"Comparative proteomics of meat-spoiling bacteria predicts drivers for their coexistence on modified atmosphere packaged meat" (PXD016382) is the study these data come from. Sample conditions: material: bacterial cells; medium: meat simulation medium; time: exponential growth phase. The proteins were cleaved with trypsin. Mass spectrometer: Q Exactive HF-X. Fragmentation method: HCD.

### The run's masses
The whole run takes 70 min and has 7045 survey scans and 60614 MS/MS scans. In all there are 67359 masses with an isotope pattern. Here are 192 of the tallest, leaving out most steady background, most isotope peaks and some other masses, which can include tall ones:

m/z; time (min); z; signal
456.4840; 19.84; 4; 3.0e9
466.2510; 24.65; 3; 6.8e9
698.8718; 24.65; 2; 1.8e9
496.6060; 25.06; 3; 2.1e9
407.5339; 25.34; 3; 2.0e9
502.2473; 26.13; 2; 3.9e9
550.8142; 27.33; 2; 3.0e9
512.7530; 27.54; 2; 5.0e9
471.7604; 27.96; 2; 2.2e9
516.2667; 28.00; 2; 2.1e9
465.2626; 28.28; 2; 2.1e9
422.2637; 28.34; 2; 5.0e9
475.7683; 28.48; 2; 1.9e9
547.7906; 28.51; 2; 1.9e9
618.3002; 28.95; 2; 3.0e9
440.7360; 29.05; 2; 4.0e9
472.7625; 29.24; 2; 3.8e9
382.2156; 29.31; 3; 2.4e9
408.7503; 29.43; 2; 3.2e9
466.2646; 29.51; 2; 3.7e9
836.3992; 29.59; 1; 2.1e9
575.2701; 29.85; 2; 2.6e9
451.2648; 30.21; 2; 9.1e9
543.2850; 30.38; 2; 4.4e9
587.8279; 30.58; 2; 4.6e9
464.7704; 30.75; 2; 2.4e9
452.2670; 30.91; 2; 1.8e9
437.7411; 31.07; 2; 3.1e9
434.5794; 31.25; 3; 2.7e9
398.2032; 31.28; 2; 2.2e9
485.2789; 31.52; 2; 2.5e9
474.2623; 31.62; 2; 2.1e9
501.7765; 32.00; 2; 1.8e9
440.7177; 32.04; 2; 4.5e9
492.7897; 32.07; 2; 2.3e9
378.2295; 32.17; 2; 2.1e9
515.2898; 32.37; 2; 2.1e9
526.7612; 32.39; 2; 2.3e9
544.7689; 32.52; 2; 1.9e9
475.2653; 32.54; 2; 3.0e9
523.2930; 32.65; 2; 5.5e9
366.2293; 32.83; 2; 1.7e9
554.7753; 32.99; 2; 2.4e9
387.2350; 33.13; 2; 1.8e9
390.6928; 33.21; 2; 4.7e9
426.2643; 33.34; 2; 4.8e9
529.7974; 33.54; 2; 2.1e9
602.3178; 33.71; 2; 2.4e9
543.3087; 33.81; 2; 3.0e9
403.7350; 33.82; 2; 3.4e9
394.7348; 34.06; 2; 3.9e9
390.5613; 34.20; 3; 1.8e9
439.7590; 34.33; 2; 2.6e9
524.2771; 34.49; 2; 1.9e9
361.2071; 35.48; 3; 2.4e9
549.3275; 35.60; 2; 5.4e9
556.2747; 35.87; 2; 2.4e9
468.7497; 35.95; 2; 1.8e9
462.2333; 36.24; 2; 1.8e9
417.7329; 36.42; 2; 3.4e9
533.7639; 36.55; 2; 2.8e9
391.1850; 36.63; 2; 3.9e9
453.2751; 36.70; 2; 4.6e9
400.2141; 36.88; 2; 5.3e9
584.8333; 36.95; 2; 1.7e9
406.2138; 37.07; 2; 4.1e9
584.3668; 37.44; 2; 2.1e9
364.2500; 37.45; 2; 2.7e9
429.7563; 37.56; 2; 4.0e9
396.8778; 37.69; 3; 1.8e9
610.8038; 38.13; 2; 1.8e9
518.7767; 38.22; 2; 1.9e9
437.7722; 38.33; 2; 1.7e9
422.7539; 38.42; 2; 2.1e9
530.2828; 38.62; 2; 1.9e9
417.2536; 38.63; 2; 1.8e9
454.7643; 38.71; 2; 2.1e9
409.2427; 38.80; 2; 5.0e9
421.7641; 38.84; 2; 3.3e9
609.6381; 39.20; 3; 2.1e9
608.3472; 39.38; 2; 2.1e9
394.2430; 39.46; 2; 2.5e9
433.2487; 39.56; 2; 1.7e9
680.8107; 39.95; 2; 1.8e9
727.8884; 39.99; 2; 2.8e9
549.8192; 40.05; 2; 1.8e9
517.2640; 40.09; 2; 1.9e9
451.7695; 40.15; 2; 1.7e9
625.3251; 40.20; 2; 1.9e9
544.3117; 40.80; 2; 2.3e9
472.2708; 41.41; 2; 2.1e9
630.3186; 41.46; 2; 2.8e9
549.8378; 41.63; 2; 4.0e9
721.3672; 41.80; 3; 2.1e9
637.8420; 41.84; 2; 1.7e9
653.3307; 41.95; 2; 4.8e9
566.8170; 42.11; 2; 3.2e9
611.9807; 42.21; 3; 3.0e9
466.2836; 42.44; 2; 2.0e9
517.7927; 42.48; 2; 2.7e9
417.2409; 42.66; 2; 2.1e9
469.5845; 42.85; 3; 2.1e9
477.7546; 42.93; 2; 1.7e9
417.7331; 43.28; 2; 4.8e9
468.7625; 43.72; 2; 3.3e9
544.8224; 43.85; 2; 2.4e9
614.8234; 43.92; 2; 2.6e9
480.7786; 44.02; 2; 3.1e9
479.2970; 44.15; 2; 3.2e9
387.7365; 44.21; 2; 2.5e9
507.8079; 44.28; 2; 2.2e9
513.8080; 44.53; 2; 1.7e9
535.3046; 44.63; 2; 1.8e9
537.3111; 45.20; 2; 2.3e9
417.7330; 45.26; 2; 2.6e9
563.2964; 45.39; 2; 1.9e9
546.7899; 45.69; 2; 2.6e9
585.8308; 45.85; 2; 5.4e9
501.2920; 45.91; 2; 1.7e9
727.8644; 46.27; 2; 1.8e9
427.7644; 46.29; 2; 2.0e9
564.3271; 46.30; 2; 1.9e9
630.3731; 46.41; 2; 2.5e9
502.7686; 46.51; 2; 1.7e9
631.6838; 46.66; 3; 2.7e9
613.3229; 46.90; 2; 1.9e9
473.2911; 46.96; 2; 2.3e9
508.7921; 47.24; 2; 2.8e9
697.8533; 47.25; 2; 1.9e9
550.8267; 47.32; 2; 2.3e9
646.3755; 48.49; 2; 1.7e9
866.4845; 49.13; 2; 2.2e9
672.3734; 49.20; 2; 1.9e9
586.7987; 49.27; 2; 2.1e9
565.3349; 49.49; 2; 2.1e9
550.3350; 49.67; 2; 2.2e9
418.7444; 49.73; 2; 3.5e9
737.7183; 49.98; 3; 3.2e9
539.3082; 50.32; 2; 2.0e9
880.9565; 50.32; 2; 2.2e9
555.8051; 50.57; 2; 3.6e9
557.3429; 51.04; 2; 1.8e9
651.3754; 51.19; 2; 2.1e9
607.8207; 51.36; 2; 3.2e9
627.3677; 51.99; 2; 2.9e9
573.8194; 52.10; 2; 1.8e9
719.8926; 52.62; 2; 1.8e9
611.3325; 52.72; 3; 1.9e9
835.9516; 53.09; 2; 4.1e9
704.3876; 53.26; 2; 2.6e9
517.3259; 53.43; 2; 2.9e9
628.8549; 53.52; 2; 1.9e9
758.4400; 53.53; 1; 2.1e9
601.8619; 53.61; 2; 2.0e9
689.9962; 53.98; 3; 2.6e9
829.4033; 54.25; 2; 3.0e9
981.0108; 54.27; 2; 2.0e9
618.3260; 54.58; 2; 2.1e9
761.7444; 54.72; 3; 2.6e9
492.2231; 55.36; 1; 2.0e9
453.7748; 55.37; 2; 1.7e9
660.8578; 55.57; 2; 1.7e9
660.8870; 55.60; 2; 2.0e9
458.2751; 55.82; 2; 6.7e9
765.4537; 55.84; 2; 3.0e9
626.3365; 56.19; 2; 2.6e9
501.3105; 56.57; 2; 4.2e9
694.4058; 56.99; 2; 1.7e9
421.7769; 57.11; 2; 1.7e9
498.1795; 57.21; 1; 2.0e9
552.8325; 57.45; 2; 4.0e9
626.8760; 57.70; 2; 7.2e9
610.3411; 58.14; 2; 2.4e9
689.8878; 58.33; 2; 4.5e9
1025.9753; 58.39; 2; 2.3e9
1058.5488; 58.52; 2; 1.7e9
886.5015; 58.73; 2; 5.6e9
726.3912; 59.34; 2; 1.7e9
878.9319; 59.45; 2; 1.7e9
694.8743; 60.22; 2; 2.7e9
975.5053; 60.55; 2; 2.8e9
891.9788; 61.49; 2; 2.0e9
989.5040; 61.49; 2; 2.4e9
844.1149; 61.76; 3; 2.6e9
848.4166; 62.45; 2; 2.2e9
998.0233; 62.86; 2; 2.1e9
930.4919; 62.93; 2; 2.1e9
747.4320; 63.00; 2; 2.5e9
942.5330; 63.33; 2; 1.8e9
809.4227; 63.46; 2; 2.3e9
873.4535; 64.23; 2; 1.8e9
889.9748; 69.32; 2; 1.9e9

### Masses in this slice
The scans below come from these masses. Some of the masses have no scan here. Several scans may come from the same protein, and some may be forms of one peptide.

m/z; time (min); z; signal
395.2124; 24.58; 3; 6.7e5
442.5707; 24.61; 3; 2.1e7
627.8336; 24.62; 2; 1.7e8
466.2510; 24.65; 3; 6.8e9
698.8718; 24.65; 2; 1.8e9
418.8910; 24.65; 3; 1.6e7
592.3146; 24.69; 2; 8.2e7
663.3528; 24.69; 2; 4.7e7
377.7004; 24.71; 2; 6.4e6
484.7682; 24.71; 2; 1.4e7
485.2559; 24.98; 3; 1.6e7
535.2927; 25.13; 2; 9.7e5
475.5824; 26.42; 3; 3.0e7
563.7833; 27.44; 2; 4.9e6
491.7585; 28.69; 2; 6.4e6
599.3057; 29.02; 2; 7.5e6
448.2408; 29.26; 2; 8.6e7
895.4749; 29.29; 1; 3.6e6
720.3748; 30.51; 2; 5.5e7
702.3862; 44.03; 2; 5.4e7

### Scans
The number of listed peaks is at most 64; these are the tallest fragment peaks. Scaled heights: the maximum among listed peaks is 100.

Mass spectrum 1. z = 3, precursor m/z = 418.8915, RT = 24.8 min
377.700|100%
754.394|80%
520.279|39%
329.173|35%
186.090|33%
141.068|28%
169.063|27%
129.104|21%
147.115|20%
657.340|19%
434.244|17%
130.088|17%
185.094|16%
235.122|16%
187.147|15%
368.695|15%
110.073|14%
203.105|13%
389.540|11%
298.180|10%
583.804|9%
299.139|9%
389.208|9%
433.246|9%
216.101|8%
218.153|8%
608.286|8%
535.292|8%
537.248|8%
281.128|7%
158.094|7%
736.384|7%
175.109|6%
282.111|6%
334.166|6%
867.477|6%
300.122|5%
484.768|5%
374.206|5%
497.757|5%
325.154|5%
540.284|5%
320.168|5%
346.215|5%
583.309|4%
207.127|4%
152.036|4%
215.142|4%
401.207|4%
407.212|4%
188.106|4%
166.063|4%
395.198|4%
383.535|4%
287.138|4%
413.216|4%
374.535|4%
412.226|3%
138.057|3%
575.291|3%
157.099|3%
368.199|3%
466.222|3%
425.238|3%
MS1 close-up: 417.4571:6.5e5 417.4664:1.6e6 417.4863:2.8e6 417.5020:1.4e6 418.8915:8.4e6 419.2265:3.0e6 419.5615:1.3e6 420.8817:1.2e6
Assignment: ANTTLPHSSGAAK
Est. probability: 0.99
Alternatives: none found
Fragment annotation: 377.700 = y8(2+) | 754.394 = y8 | 520.279 = y6 | 329.173 = y7(2+) | 186.090 = b2 | 169.063 = b2-NH3 | 129.104 = y1-H2O | 147.115 = y1 | 657.340 = y7 | 434.244 = y9(2+) | 130.088 = y1-NH3 | 185.094 = int TT-H2O | 235.122 = int PH | 187.147 = int TL-CO | 368.695 = y8-H2O(2+) | 110.073 = immonium H | 203.105 = int TT | 583.804 = y12-NH3(2+) | 433.246 = y5 | 216.101 = int NT | 218.153 = y2 | 535.292 = y11(2+) | 537.248 = int PHSSGA | 158.094 = a2 | 736.384 = y8-H2O | 175.109 = int TT-CO | 867.477 = y9 | 484.768 = y10(2+) | 320.168 = y7-H2O(2+) | 346.215 = y4 | 583.309 = y12-H2O(2+) | 207.127 = int PH-CO | 215.142 = int TL | 188.106 = int NT-CO | 287.138 = b3 | 413.216 = parent-NH3(3+) | 368.199 = b7(2+) | 425.238 = y9-H2O(2+)

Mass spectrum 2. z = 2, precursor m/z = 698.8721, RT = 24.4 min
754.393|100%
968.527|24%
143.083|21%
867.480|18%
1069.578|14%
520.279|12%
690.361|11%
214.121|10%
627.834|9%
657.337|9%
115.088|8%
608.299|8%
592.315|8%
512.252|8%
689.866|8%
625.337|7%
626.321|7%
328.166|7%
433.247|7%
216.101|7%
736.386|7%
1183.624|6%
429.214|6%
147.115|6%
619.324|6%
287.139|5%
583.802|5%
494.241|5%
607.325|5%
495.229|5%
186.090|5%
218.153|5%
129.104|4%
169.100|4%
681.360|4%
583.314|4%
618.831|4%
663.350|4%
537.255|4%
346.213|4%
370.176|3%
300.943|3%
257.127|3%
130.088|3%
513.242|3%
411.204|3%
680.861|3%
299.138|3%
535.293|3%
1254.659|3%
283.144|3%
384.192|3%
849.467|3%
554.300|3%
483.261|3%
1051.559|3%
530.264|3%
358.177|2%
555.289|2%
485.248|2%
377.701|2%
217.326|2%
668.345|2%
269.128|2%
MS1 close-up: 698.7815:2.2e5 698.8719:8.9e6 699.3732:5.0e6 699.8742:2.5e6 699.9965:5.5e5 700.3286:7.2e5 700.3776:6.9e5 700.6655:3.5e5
Against scan 1, the neutral mass is about 142.08 Da heavier. The two peak together, so the shorter may have broken off the longer in the ion source. Recurring here: that scan's y4, y5, y6, y7, y8, y8(2+), y9 and y11(2+). Shifted by that mass: scan 1's b2 to 328.166 (b4 here), b3 to 429.214 (b5 here).
Assignment: AAANTTLPHSSGAAK
Est. probability: 0.99
Alternatives: none found
Fragment annotation: 754.393 = y8 | 968.527 = y10 | 143.083 = b2 | 867.480 = y9 | 1069.578 = y11 | 520.279 = y6 | 690.361 = parent-NH3(2+) | 214.121 = b3 | 627.834 = y13(2+) | 657.337 = y7 | 115.088 = a2 | 592.315 = y12(2+) | 512.252 = b6-H2O | 689.866 = parent-H2O(2+) | 625.337 = b7-H2O | 626.321 = b7-NH3 | 328.166 = b4 | 433.247 = y5 | 216.101 = int NT | 736.386 = y8-H2O | 1183.624 = y12 | 429.214 = b5 | 147.115 = y1 | 619.324 = y13-NH3(2+) | 287.139 = int ANT | 583.802 = y12-NH3(2+) | 186.090 = int AN | 218.153 = y2 | 129.104 = y1-H2O | 583.314 = y12-H2O(2+) | 618.831 = y13-H2O(2+) | 663.350 = y14(2+) | 346.213 = y4 | 257.127 = int AAN | 130.088 = y1-NH3 | 513.242 = b6-NH3 | 411.204 = b5-H2O | 535.293 = y11(2+) | 1254.659 = y13 | 849.467 = y9-H2O | 1051.559 = y11-H2O | 530.264 = b6 | 358.177 = int AANT | 377.701 = y8(2+) | 269.128 = int ANT-H2O

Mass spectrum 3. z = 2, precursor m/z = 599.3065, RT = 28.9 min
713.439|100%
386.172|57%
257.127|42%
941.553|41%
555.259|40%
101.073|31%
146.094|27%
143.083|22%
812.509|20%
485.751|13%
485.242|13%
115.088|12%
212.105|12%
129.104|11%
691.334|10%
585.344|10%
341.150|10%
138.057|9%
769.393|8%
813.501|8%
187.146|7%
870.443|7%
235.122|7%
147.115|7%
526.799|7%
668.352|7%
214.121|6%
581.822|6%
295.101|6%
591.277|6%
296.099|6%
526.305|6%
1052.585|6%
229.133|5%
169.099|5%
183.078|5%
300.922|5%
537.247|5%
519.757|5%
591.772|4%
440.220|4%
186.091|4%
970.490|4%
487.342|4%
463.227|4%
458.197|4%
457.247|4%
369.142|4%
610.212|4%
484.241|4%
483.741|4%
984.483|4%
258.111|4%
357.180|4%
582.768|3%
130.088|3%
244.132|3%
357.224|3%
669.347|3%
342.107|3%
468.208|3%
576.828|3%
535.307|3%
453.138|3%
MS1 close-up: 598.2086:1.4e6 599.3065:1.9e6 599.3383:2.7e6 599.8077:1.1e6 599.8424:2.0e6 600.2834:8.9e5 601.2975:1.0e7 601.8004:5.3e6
Relative to scan 2, the neutral mass is about 199.13 Da lighter. Shared peaks include scan 2's b2 and b3. Moved by the same mass: that scan's y8 to 555.259 (y6 here), y10 to 769.393 (y8 here), y11 to 870.443 (y9 here), y12 to 984.483 (y10 here).
Assignment: AAANTTLPHSSGA
Est. probability: 0.99
Alternatives: none found
Fragment annotation: 555.259 = y6 | 143.083 = b2 | 115.088 = a2 | 769.393 = y8 | 870.443 = y9 | 214.121 = b3 | 537.247 = y6-H2O | 519.757 = y11-NH3(2+) | 484.241 = y10-H2O(2+) isotope | 483.741 = y10-H2O(2+) | 984.483 = y10

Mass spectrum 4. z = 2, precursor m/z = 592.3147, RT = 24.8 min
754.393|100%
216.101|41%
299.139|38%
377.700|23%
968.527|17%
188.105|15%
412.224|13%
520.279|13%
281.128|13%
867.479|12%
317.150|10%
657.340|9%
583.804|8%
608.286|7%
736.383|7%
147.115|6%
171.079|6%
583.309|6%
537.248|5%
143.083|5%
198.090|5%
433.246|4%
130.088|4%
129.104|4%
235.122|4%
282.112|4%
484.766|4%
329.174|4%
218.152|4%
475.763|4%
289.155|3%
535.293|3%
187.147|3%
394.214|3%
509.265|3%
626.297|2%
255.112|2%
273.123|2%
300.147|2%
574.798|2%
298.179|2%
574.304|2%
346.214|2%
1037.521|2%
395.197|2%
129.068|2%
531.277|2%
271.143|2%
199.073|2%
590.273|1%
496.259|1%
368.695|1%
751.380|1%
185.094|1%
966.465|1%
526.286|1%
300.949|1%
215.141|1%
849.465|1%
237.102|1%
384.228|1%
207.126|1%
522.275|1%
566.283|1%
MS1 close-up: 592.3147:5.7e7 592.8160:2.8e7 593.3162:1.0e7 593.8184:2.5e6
Relative to scan 1, the neutral mass is about 71.04 Da lighter. Shared peaks include scan 1's y6, y7, y7(2+), y8, y8(2+), y9, y10(2+) and y11(2+). Shifted by that mass: that scan's b3 to 216.101 (b2 here).
Assignment: NTTLPHSSGAAK
Est. probability: 0.99
Alternatives: none found
Fragment annotation: 754.393 = y8 | 216.101 = b2 | 299.139 = b3-H2O | 377.700 = y8(2+) | 968.527 = y10 | 188.105 = a2 | 412.224 = b4-H2O | 520.279 = y6 | 867.479 = y9 | 317.150 = b3 | 657.340 = y7 | 583.804 = parent-NH3(2+) | 736.383 = y8-H2O | 147.115 = y1 | 583.309 = parent-H2O(2+) | 537.248 = int PHSSGA | 143.083 = int AA | 198.090 = b2-H2O | 433.246 = y5 | 130.088 = y1-NH3 | 129.104 = y1-H2O | 235.122 = int PH | 484.766 = y10(2+) | 329.174 = y7(2+) | 218.152 = y2 | 475.763 = y10-H2O(2+) | 289.155 = a3 | 535.293 = y11(2+) | 187.147 = int TL-CO | 346.214 = y4 | 1037.521 = b11 | 129.068 = int GA | 199.073 = b2-NH3 | 368.695 = y8-H2O(2+) | 751.380 = b7 | 526.286 = y11-H2O(2+) | 215.141 = int TL | 849.465 = y9-H2O | 207.126 = int PH-CO

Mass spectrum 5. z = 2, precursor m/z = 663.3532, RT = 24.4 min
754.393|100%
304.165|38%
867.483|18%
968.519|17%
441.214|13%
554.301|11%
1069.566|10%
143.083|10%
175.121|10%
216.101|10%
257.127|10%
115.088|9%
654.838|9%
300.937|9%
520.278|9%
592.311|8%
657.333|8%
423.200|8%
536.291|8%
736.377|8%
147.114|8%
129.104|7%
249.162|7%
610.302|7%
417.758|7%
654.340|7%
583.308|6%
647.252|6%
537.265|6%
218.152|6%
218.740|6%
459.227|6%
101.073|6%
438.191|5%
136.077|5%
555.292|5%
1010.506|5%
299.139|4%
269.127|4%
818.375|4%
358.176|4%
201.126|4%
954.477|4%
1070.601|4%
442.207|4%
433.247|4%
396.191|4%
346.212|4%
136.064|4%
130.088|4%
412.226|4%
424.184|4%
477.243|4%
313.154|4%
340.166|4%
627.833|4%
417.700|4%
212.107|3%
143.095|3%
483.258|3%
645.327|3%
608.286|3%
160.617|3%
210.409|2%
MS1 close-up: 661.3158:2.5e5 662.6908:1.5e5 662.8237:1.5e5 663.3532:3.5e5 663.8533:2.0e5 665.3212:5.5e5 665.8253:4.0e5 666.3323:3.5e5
Relative to scan 2, this peptide measures about 71.04 Da lighter. Recurring here: scan 2's y6, y7, y8, y9, y10, y11, y12(2+) and y13(2+). Shifted by that mass: that scan's b4 to 257.127 (b3 here), b5 to 358.176 (b4 here), b6 to 459.227 (b5 here).
Assignment: AANTTLPHSSGAAK
Est. probability: 0.99
Alternatives: none found
Fragment annotation: 754.393 = y8 | 867.483 = y9 | 968.519 = y10 | 441.214 = b5-H2O | 554.301 = b6-H2O | 1069.566 = y11 | 143.083 = b2 | 216.101 = int NT | 257.127 = b3 | 115.088 = a2 | 654.838 = parent-NH3(2+) | 520.278 = y6 | 592.311 = y12(2+) | 657.333 = y7 | 736.377 = y8-H2O | 147.114 = y1 | 129.104 = y1-H2O | 654.340 = parent-H2O(2+) | 583.308 = y12-H2O(2+) | 218.152 = y2 | 459.227 = b5 | 358.176 = b4 | 201.126 = y2-NH3 | 433.247 = y5 | 346.212 = y4 | 130.088 = y1-NH3 | 340.166 = b4-H2O | 627.833 = y13(2+)

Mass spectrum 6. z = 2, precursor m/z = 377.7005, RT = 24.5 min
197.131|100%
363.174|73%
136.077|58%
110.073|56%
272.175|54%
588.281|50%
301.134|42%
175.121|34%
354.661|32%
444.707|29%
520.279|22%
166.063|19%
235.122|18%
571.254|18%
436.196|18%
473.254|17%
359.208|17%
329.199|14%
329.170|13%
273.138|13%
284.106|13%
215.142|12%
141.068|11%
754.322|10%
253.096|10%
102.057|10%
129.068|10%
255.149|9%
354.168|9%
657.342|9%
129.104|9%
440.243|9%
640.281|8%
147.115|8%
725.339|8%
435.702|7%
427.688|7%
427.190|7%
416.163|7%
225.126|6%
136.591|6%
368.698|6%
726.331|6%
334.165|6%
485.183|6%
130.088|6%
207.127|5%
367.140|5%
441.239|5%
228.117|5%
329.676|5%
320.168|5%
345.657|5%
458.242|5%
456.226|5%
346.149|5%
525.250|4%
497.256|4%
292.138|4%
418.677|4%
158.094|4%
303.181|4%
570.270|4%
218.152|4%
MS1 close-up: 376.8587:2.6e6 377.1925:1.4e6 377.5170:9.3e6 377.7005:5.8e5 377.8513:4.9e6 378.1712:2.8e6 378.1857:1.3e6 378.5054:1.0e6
Assignment: PHSSGAAK
Est. probability: 0.40
Alternatives: none found
Fragment annotation: 110.073 = immonium H | 520.279 = y6 | 235.122 = b2 | 329.170 = y7(2+) | 657.342 = y7 | 129.104 = y1-H2O | 147.115 = y1 | 368.698 = parent-H2O(2+) | 130.088 = y1-NH3 | 207.127 = a2 | 320.168 = y7-H2O(2+) | 218.152 = y2

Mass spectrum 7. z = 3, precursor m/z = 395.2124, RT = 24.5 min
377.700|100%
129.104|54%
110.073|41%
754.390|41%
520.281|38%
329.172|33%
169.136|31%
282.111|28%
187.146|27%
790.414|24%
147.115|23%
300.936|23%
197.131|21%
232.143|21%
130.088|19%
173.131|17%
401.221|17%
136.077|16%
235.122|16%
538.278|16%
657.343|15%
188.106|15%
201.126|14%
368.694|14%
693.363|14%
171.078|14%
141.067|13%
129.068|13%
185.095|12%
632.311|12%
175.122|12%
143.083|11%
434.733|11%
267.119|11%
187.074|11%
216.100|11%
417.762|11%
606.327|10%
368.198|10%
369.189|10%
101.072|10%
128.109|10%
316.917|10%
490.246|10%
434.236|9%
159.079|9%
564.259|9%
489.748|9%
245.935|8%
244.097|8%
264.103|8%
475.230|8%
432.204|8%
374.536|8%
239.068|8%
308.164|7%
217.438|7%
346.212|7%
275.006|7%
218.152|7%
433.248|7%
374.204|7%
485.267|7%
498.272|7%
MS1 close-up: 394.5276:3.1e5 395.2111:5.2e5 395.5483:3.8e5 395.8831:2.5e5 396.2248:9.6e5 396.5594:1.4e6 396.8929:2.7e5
Same neutral mass as scan 4, at another charge and at about the same time. Shared peaks include scan 4's y2, y4, y5, y6, y7, y7(2+), y8 and y8(2+).
Assignment: NTTLPHSSGAAK
Est. probability: 0.99
Alternatives: none found
Fragment annotation: 377.700 = y8(2+) | 129.104 = y1-H2O | 110.073 = immonium H | 754.390 = y8 | 520.281 = y6 | 329.172 = y7(2+) | 147.115 = y1 | 130.088 = y1-NH3 | 657.343 = y7 | 188.106 = a2 | 201.126 = y2-NH3 | 368.694 = y8-H2O(2+) | 216.100 = b2 | 369.189 = y8-NH3(2+) | 434.236 = y9(2+) | 475.230 = b10-NH3(2+) | 346.212 = y4 | 218.152 = y2 | 433.248 = y5

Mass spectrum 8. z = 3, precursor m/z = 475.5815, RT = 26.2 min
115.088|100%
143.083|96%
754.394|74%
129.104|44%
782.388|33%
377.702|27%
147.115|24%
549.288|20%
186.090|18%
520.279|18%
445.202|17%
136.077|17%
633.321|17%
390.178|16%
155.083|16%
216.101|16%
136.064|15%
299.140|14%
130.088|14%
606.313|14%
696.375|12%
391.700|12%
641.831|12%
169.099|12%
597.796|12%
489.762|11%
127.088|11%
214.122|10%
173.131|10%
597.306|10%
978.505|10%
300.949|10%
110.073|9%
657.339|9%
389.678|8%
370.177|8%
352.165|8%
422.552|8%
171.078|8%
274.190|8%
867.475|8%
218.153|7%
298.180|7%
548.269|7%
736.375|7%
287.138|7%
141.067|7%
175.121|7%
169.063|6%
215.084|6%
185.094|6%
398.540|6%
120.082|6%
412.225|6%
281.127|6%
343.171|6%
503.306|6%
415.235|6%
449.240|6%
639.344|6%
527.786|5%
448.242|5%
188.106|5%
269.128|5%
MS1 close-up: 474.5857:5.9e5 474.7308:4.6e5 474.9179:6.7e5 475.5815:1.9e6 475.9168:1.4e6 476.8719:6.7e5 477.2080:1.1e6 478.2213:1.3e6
Assignment: AAANTT(+27.99)LPHSSGAAK
Est. probability: 0.50
Alternatives: AAANT(+27.99)TLPHSSGAAK (0.40)
The fragments leave the site open.
Fragment annotation for the first candidate: 115.088 = a2 | 143.083 = b2 | 754.394 = y8 | 129.104 = y1-H2O | 377.702 = y8(2+) | 147.115 = y1 | 549.288 = y11(2+) | 186.090 = int AN | 520.279 = y6 | 633.321 = y13-NH3(2+) | 216.101 = int NT | 130.088 = y1-NH3 | 606.313 = y12(2+) | 641.831 = y13(2+) | 597.796 = y12-NH3(2+) | 489.762 = y10-H2O(2+) | 214.122 = b3 | 597.306 = y12-H2O(2+) | 978.505 = y10-H2O | 110.073 = immonium H | 657.339 = y7 | 867.475 = y9 | 218.153 = y2 | 287.138 = int ANT | 415.235 = y5-H2O | 188.106 = int NT-CO | 269.128 = int ANT-H2O

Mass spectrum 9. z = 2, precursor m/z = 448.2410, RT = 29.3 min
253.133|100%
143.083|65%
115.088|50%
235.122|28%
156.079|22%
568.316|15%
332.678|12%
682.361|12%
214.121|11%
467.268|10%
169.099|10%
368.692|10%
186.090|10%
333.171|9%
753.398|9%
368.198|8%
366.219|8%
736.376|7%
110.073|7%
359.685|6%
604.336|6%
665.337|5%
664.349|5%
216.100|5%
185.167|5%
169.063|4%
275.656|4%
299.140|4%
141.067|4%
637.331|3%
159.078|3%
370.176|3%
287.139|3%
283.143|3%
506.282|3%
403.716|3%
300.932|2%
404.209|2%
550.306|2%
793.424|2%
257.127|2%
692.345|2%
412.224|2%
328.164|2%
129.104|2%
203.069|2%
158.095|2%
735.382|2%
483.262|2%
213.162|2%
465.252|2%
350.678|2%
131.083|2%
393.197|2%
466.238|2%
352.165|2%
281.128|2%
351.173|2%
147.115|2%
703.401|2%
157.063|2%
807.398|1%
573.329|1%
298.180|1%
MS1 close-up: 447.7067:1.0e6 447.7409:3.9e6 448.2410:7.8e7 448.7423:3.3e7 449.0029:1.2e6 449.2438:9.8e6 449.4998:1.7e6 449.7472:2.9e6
Compared with scan 3, this peptide measures about 302.13 Da lighter. Recurring here: scan 3's b2 and b3. Moved by the same mass: that scan's y6 to 253.133 (y2 here), y8 to 467.268 (y4 here), y9 to 568.316 (y5 here), y10 to 682.361 (y6 here).
Assignment: AAANTTLPH
Est. probability: 0.99
Alternatives: none found
Fragment annotation: 253.133 = y2 | 143.083 = b2 | 115.088 = a2 | 235.122 = y2-H2O | 156.079 = y1 | 568.316 = y5 | 332.678 = y6-H2O(2+) | 682.361 = y6 | 214.121 = b3 | 467.268 = y4 | 368.692 = y7-NH3(2+) | 186.090 = int AN | 333.171 = y6-NH3(2+) | 753.398 = y7 | 368.198 = y7-H2O(2+) | 366.219 = y3 | 736.376 = y7-NH3 | 110.073 = immonium H | 665.337 = y6-NH3 | 664.349 = y6-H2O | 216.100 = int NT | 275.656 = y5-H2O(2+) | 287.139 = int ANT | 403.716 = y8-H2O(2+) | 404.209 = y8-NH3(2+) | 550.306 = y5-H2O | 257.127 = int AAN | 328.164 = b4 | 158.095 = int AN-CO | 735.382 = y7-H2O

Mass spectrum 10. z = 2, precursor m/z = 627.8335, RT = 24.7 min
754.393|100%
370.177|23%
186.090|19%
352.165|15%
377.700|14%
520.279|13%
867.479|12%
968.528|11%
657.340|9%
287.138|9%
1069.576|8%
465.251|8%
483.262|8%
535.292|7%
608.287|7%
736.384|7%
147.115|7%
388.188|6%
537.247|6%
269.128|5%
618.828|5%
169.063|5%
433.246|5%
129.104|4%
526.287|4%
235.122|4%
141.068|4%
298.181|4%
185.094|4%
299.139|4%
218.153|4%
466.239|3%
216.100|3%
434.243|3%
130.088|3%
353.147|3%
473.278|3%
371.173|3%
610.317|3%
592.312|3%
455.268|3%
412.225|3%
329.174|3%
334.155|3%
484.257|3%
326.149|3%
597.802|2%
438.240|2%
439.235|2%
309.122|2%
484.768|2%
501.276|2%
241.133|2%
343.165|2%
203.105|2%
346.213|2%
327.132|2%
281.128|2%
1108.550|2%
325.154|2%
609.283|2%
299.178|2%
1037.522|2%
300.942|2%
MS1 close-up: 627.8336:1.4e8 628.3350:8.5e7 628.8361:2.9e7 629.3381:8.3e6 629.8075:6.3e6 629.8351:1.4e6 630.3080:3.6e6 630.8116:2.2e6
The same neutral mass as scan 1, in a different charge state and at about the same time. Recurring here: that scan's y7, y7(2+), y8, y8(2+), y9, y9(2+), y10(2+) and y11(2+).
Assignment: ANTTLPHSSGAAK
Est. probability: 0.99
Alternatives: none found
Fragment annotation: 754.393 = y8 | 370.177 = b4-H2O | 186.090 = b2 | 377.700 = y8(2+) | 520.279 = y6 | 867.479 = y9 | 968.528 = y10 | 657.340 = y7 | 287.138 = b3 | 1069.576 = y11 | 483.262 = b5-H2O | 535.292 = y11(2+) | 736.384 = y8-H2O | 147.115 = y1 | 388.188 = b4 | 537.247 = int PHSSGA | 269.128 = b3-H2O | 618.828 = parent-H2O(2+) | 169.063 = b2-NH3 | 433.246 = y5 | 129.104 = y1-H2O | 526.287 = y11-H2O(2+) | 235.122 = int PH | 185.094 = int TT-H2O | 218.153 = y2 | 216.100 = int NT | 434.243 = y9(2+) | 130.088 = y1-NH3 | 473.278 = a5 | 592.312 = y12(2+) | 329.174 = y7(2+) | 484.768 = y10(2+) | 501.276 = b5 | 203.105 = int TT | 346.213 = y4 | 1108.550 = b12 | 1037.522 = b11

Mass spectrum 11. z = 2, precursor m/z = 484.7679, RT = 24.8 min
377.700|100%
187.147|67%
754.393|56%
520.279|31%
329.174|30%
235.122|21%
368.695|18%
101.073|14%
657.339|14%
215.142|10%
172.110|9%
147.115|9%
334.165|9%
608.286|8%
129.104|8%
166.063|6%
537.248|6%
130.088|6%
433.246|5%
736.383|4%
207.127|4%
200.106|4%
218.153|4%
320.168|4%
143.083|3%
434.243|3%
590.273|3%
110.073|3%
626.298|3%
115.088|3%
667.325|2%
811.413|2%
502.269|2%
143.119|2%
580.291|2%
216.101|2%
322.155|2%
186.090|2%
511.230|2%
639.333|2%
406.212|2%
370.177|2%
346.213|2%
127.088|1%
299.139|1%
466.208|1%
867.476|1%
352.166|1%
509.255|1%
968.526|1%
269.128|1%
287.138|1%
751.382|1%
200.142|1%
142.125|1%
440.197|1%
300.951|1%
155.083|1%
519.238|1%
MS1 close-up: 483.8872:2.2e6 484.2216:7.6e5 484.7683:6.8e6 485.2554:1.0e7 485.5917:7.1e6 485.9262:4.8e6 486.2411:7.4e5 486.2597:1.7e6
Compared with scan 4, this peptide measures about 215.09 Da lighter. The two peak together, so the shorter may have broken off the longer in the ion source. Recurring here: scan 4's y4, y5, y6, y7, y7(2+), y8, y8(2+) and y9.
Assignment: TLPHSSGAAK
Est. probability: 0.99
Alternatives: none found
Fragment annotation: 377.700 = y8(2+) | 187.147 = a2 | 754.393 = y8 | 520.279 = y6 | 329.174 = y7(2+) | 235.122 = int PH | 368.695 = y8-H2O(2+) | 657.339 = y7 | 215.142 = b2 | 147.115 = y1 | 129.104 = y1-H2O | 537.248 = int PHSSGA | 130.088 = y1-NH3 | 433.246 = y5 | 736.383 = y8-H2O | 207.127 = int PH-CO | 200.106 = int GAA | 218.153 = y2 | 320.168 = y7-H2O(2+) | 143.083 = int AA | 434.243 = y9(2+) | 110.073 = immonium H | 115.088 = int AA-CO | 502.269 = y6-H2O | 216.101 = int SGA | 322.155 = int PHS | 639.333 = y7-H2O | 346.213 = y4 | 466.208 = int PHSSG | 867.476 = y9 | 968.526 = parent | 287.138 = int SGAA | 751.382 = b8 | 200.142 = y2-H2O

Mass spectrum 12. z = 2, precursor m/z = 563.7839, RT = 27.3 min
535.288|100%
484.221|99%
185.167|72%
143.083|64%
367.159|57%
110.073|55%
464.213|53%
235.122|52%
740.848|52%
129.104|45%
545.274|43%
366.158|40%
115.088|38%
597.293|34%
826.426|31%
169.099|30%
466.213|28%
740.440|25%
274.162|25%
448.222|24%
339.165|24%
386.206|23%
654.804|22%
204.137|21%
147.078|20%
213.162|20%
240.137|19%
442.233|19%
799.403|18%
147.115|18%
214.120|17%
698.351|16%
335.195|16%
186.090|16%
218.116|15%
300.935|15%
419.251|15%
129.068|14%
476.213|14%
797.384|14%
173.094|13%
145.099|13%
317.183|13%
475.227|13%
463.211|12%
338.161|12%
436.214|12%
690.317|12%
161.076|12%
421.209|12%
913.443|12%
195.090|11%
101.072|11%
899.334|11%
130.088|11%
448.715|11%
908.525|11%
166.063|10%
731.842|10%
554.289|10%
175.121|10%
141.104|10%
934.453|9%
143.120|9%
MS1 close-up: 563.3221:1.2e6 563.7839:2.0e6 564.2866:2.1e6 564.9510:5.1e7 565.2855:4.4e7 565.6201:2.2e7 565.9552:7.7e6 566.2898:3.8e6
Relative to scan 3, the neutral mass is about 71.05 Da lighter. Shared peaks include that scan's b2 and b3. Moved by the same mass: that scan's y6 to 484.221 (y5 here), y8 to 698.351 (y7 here), y9 to 799.403 (y8 here), y10 to 913.443 (y9 here).
Assignment: AAANTTLPHSSG
Est. probability: 0.99
Alternatives: none found
Fragment annotation: 484.221 = y5 | 143.083 = b2 | 110.073 = immonium H | 115.088 = a2 | 466.213 = y5-H2O | 448.222 = y9-H2O(2+) | 799.403 = y8 | 214.120 = b3 | 698.351 = y7 | 913.443 = y9 | 448.715 = y9-NH3(2+)

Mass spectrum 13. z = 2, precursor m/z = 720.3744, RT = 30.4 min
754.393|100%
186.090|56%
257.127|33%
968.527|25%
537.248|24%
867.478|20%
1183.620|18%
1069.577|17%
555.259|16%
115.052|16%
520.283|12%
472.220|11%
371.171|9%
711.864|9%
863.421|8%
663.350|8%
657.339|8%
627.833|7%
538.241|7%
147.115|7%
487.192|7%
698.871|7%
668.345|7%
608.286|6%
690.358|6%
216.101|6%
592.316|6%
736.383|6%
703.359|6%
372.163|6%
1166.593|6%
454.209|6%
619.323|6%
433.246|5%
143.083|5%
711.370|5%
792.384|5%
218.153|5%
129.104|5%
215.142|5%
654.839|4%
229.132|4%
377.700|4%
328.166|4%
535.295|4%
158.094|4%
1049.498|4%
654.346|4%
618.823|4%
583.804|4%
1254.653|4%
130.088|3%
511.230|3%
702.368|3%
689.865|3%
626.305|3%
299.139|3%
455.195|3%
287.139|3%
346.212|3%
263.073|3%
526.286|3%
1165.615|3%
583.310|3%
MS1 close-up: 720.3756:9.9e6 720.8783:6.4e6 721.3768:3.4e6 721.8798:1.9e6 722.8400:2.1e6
Against scan 2, this peptide measures about 43.00 Da heavier. Shared peaks include scan 2's y10, y11, y11(2+), y12, y12(2+), y13, y13(2+) and y14(2+). Moved by the same mass: that scan's b2 to 186.090, b3 to 257.127, b4 to 371.171, b5 to 472.220.
Assignment: (+43.01)-AAANTTLPHSSGAAK
Est. probability: 0.85
Alternatives: none found
Fragment annotation: 754.393 = y8 | 186.090 = b2 | 257.127 = b3 | 968.527 = y10 | 537.248 = int PHSSGA | 867.478 = y9 | 1183.620 = y12 | 1069.577 = y11 | 555.259 = b6-H2O | 115.052 = b1 | 520.283 = y6 | 472.220 = b5 | 371.171 = b4 | 711.864 = parent-NH3(2+) | 663.350 = y14(2+) | 657.339 = y7 | 627.833 = y13(2+) | 147.115 = y1 | 668.345 = b7-H2O | 216.101 = int NT | 592.316 = y12(2+) | 736.383 = y8-H2O | 1166.593 = y12-NH3 | 454.209 = b5-H2O | 619.323 = y13-NH3(2+) | 433.246 = y5 | 143.083 = int AA | 711.370 = parent-H2O(2+) | 218.153 = y2 | 129.104 = y1-H2O | 215.142 = int TL | 654.839 = y14-NH3(2+) | 229.132 = a3 | 377.700 = y8(2+) | 535.295 = y11(2+) | 158.094 = a2 | 654.346 = y14-H2O(2+) | 618.823 = y13-H2O(2+) | 583.804 = y12-NH3(2+) | 1254.653 = y13 | 130.088 = y1-NH3 | 455.195 = b5-NH3 | 287.139 = int ANT | 346.212 = y4 | 526.286 = y11-H2O(2+) | 1165.615 = y12-H2O | 583.310 = y12-H2O(2+)

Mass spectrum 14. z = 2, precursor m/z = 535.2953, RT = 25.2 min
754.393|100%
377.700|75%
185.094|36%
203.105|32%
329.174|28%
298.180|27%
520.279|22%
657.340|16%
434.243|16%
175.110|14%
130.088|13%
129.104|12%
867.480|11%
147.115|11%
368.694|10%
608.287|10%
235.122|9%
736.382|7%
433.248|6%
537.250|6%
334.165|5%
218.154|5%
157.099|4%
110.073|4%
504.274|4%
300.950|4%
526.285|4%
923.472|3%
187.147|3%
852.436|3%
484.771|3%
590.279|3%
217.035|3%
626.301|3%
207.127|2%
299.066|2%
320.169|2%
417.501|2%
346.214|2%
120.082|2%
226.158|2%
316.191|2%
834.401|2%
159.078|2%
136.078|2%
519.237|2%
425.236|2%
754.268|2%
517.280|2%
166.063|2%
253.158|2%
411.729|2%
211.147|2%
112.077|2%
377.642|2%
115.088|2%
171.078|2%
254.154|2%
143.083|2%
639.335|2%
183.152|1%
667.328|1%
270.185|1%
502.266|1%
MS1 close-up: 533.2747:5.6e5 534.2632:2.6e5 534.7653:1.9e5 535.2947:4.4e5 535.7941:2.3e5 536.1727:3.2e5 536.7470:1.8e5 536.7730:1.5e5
Relative to scan 11, this peptide measures about 101.05 Da heavier. Recurring here: scan 11's y5, y6, y7, y7(2+), y8, y8(2+), y9 and y9(2+). Shifted by that mass: scan 11's b2 to 316.191 (b3 here), b8 to 852.436 (b9 here).
Assignment: TTLPHSSGAAK
Est. probability: 0.99
Alternatives: none found
Fragment annotation: 754.393 = y8 | 377.700 = y8(2+) | 185.094 = b2-H2O | 203.105 = b2 | 329.174 = y7(2+) | 298.180 = b3-H2O | 520.279 = y6 | 657.340 = y7 | 434.243 = y9(2+) | 175.110 = a2 | 130.088 = y1-NH3 | 129.104 = y1-H2O | 867.480 = y9 | 147.115 = y1 | 368.694 = y8-H2O(2+) | 235.122 = int PH | 736.382 = y8-H2O | 433.248 = y5 | 537.250 = int PHSSGA | 218.154 = y2 | 110.073 = immonium H | 526.285 = parent-H2O(2+) | 923.472 = b10 | 852.436 = b9 | 484.771 = y10(2+) | 207.127 = int PH-CO | 320.169 = y7-H2O(2+) | 346.214 = y4 | 316.191 = b3 | 425.236 = y9-H2O(2+) | 211.147 = int LP | 115.088 = int AA-CO | 143.083 = int AA | 639.335 = y7-H2O | 183.152 = int LP-CO | 502.266 = y6-H2O

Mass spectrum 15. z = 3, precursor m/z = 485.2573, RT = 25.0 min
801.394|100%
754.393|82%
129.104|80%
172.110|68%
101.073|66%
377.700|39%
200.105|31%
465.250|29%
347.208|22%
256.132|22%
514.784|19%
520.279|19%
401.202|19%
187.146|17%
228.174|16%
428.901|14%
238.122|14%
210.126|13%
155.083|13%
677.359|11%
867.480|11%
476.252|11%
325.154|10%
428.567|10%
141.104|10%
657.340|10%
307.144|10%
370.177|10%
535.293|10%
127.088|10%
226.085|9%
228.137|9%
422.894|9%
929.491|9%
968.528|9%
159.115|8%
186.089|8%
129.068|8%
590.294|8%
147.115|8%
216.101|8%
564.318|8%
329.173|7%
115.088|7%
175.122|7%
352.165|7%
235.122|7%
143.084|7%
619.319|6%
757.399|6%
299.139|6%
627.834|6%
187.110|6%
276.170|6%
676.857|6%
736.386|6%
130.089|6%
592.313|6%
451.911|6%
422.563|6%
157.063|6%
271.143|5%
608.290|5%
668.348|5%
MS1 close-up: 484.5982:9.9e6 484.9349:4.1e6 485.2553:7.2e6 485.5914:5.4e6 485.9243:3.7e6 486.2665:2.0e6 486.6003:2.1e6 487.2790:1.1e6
Against scan 2, the neutral mass is about 57.02 Da heavier. Recurring here: scan 2's y7, y8, y8(2+), y9, y10, y11(2+), y12(2+) and y13(2+). Shifted by that mass: scan 2's b2 to 200.105, b3 to 271.143.
Assignment: (+57.02)-AAANTTLPHSSGAAK
Est. probability: 0.75
Alternatives: none found
Fragment annotation: 754.393 = y8 | 129.104 = y1-H2O | 172.110 = a2 | 101.073 = a1 | 377.700 = y8(2+) | 200.105 = b2 | 520.279 = y6 | 867.480 = y9 | 476.252 = y10-NH3(2+) | 657.340 = y7 | 535.293 = y11(2+) | 968.528 = y10 | 186.089 = int AN | 129.068 = b1 | 147.115 = y1 | 216.101 = int NT | 329.173 = y7(2+) | 115.088 = int AA-CO | 235.122 = int PH | 143.084 = int AA | 619.319 = y13-NH3(2+) | 627.834 = y13(2+) | 736.386 = y8-H2O | 130.089 = y1-NH3 | 592.313 = y12(2+) | 271.143 = b3

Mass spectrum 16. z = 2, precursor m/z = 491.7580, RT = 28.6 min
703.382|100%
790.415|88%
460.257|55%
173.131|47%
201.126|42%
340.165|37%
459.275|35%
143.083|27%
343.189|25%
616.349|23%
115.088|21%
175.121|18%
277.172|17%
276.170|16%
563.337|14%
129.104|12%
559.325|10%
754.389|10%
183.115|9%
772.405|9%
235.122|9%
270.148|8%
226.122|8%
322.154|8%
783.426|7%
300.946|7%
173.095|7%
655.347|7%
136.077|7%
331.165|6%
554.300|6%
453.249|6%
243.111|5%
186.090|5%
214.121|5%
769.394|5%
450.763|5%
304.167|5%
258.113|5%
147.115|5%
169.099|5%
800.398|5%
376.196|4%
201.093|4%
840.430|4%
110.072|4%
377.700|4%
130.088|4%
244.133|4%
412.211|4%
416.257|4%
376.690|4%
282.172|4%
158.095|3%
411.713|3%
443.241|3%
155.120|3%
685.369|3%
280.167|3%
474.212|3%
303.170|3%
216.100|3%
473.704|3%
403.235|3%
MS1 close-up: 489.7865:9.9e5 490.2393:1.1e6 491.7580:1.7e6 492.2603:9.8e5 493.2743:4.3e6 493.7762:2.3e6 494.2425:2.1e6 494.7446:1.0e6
Compared with scan 9, the neutral mass is about 87.03 Da heavier. The peaks in common include scan 9's b2 and b3. Shifted by that mass: scan 9's y1 to 243.111 (y2 here), y2 to 340.165 (y3 here), y3 to 453.249 (y4 here), y4 to 554.300 (y5 here), y5 to 655.347 (y6 here).
Assignment: AAANTTLPHS
Est. probability: 0.99
Alternatives: none found
Fragment annotation: 340.165 = y3 | 143.083 = b2 | 115.088 = a2 | 322.154 = y3-H2O | 655.347 = y6 | 554.300 = y5 | 453.249 = y4 | 243.111 = y2 | 214.121 = b3 | 769.394 = y7 | 376.196 = y7-H2O(2+) | 840.430 = y8 | 110.072 = immonium H | 412.211 = y8-NH3(2+) | 376.690 = y7-NH3(2+) | 411.713 = y8-H2O(2+)

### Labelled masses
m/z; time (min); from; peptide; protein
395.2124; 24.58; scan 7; NTTLPHSSGAAK; gap
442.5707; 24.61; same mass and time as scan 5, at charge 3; AANTTLPHSSGAAK; gap
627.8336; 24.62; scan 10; ANTTLPHSSGAAK; gap
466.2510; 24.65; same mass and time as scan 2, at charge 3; AAANTTLPHSSGAAK; gap
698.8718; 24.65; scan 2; AAANTTLPHSSGAAK; gap
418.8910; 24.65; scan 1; ANTTLPHSSGAAK; gap
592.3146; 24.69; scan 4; NTTLPHSSGAAK; gap
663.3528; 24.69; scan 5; AANTTLPHSSGAAK; gap
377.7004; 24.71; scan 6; PHSSGAAK (only a guess); gap, if the peptide is right
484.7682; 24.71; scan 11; TLPHSSGAAK; gap
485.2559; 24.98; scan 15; (+57.02)-AAANTTLPHSSGAAK (uncertain); gap, if the peptide is right
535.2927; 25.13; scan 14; TTLPHSSGAAK; gap
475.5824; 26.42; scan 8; AAANTT(+27.99)LPHSSGAAK (site uncertain); gap
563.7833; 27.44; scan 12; AAANTTLPHSSG; gap
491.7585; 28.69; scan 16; AAANTTLPHS; gap
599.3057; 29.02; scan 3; AAANTTLPHSSGA; gap
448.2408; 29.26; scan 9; AAANTTLPH; gap
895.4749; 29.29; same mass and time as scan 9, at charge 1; AAANTTLPH; gap
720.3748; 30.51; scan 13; (+43.01)-AAANTTLPHSSGAAK; gap
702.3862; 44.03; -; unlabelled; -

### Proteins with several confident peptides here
- Scans 1, 2, 3, 4, 5, 7, 8, 9, 10, 11, 12, 13, 14 and 16: 10 peptides of Glyceraldehyde-3-phosphate dehydrogenase (gap, A0A9Q3XSZ6). These scans cover residues 206-220 of its 338 residues. Scans 6 and 15 may belong here too.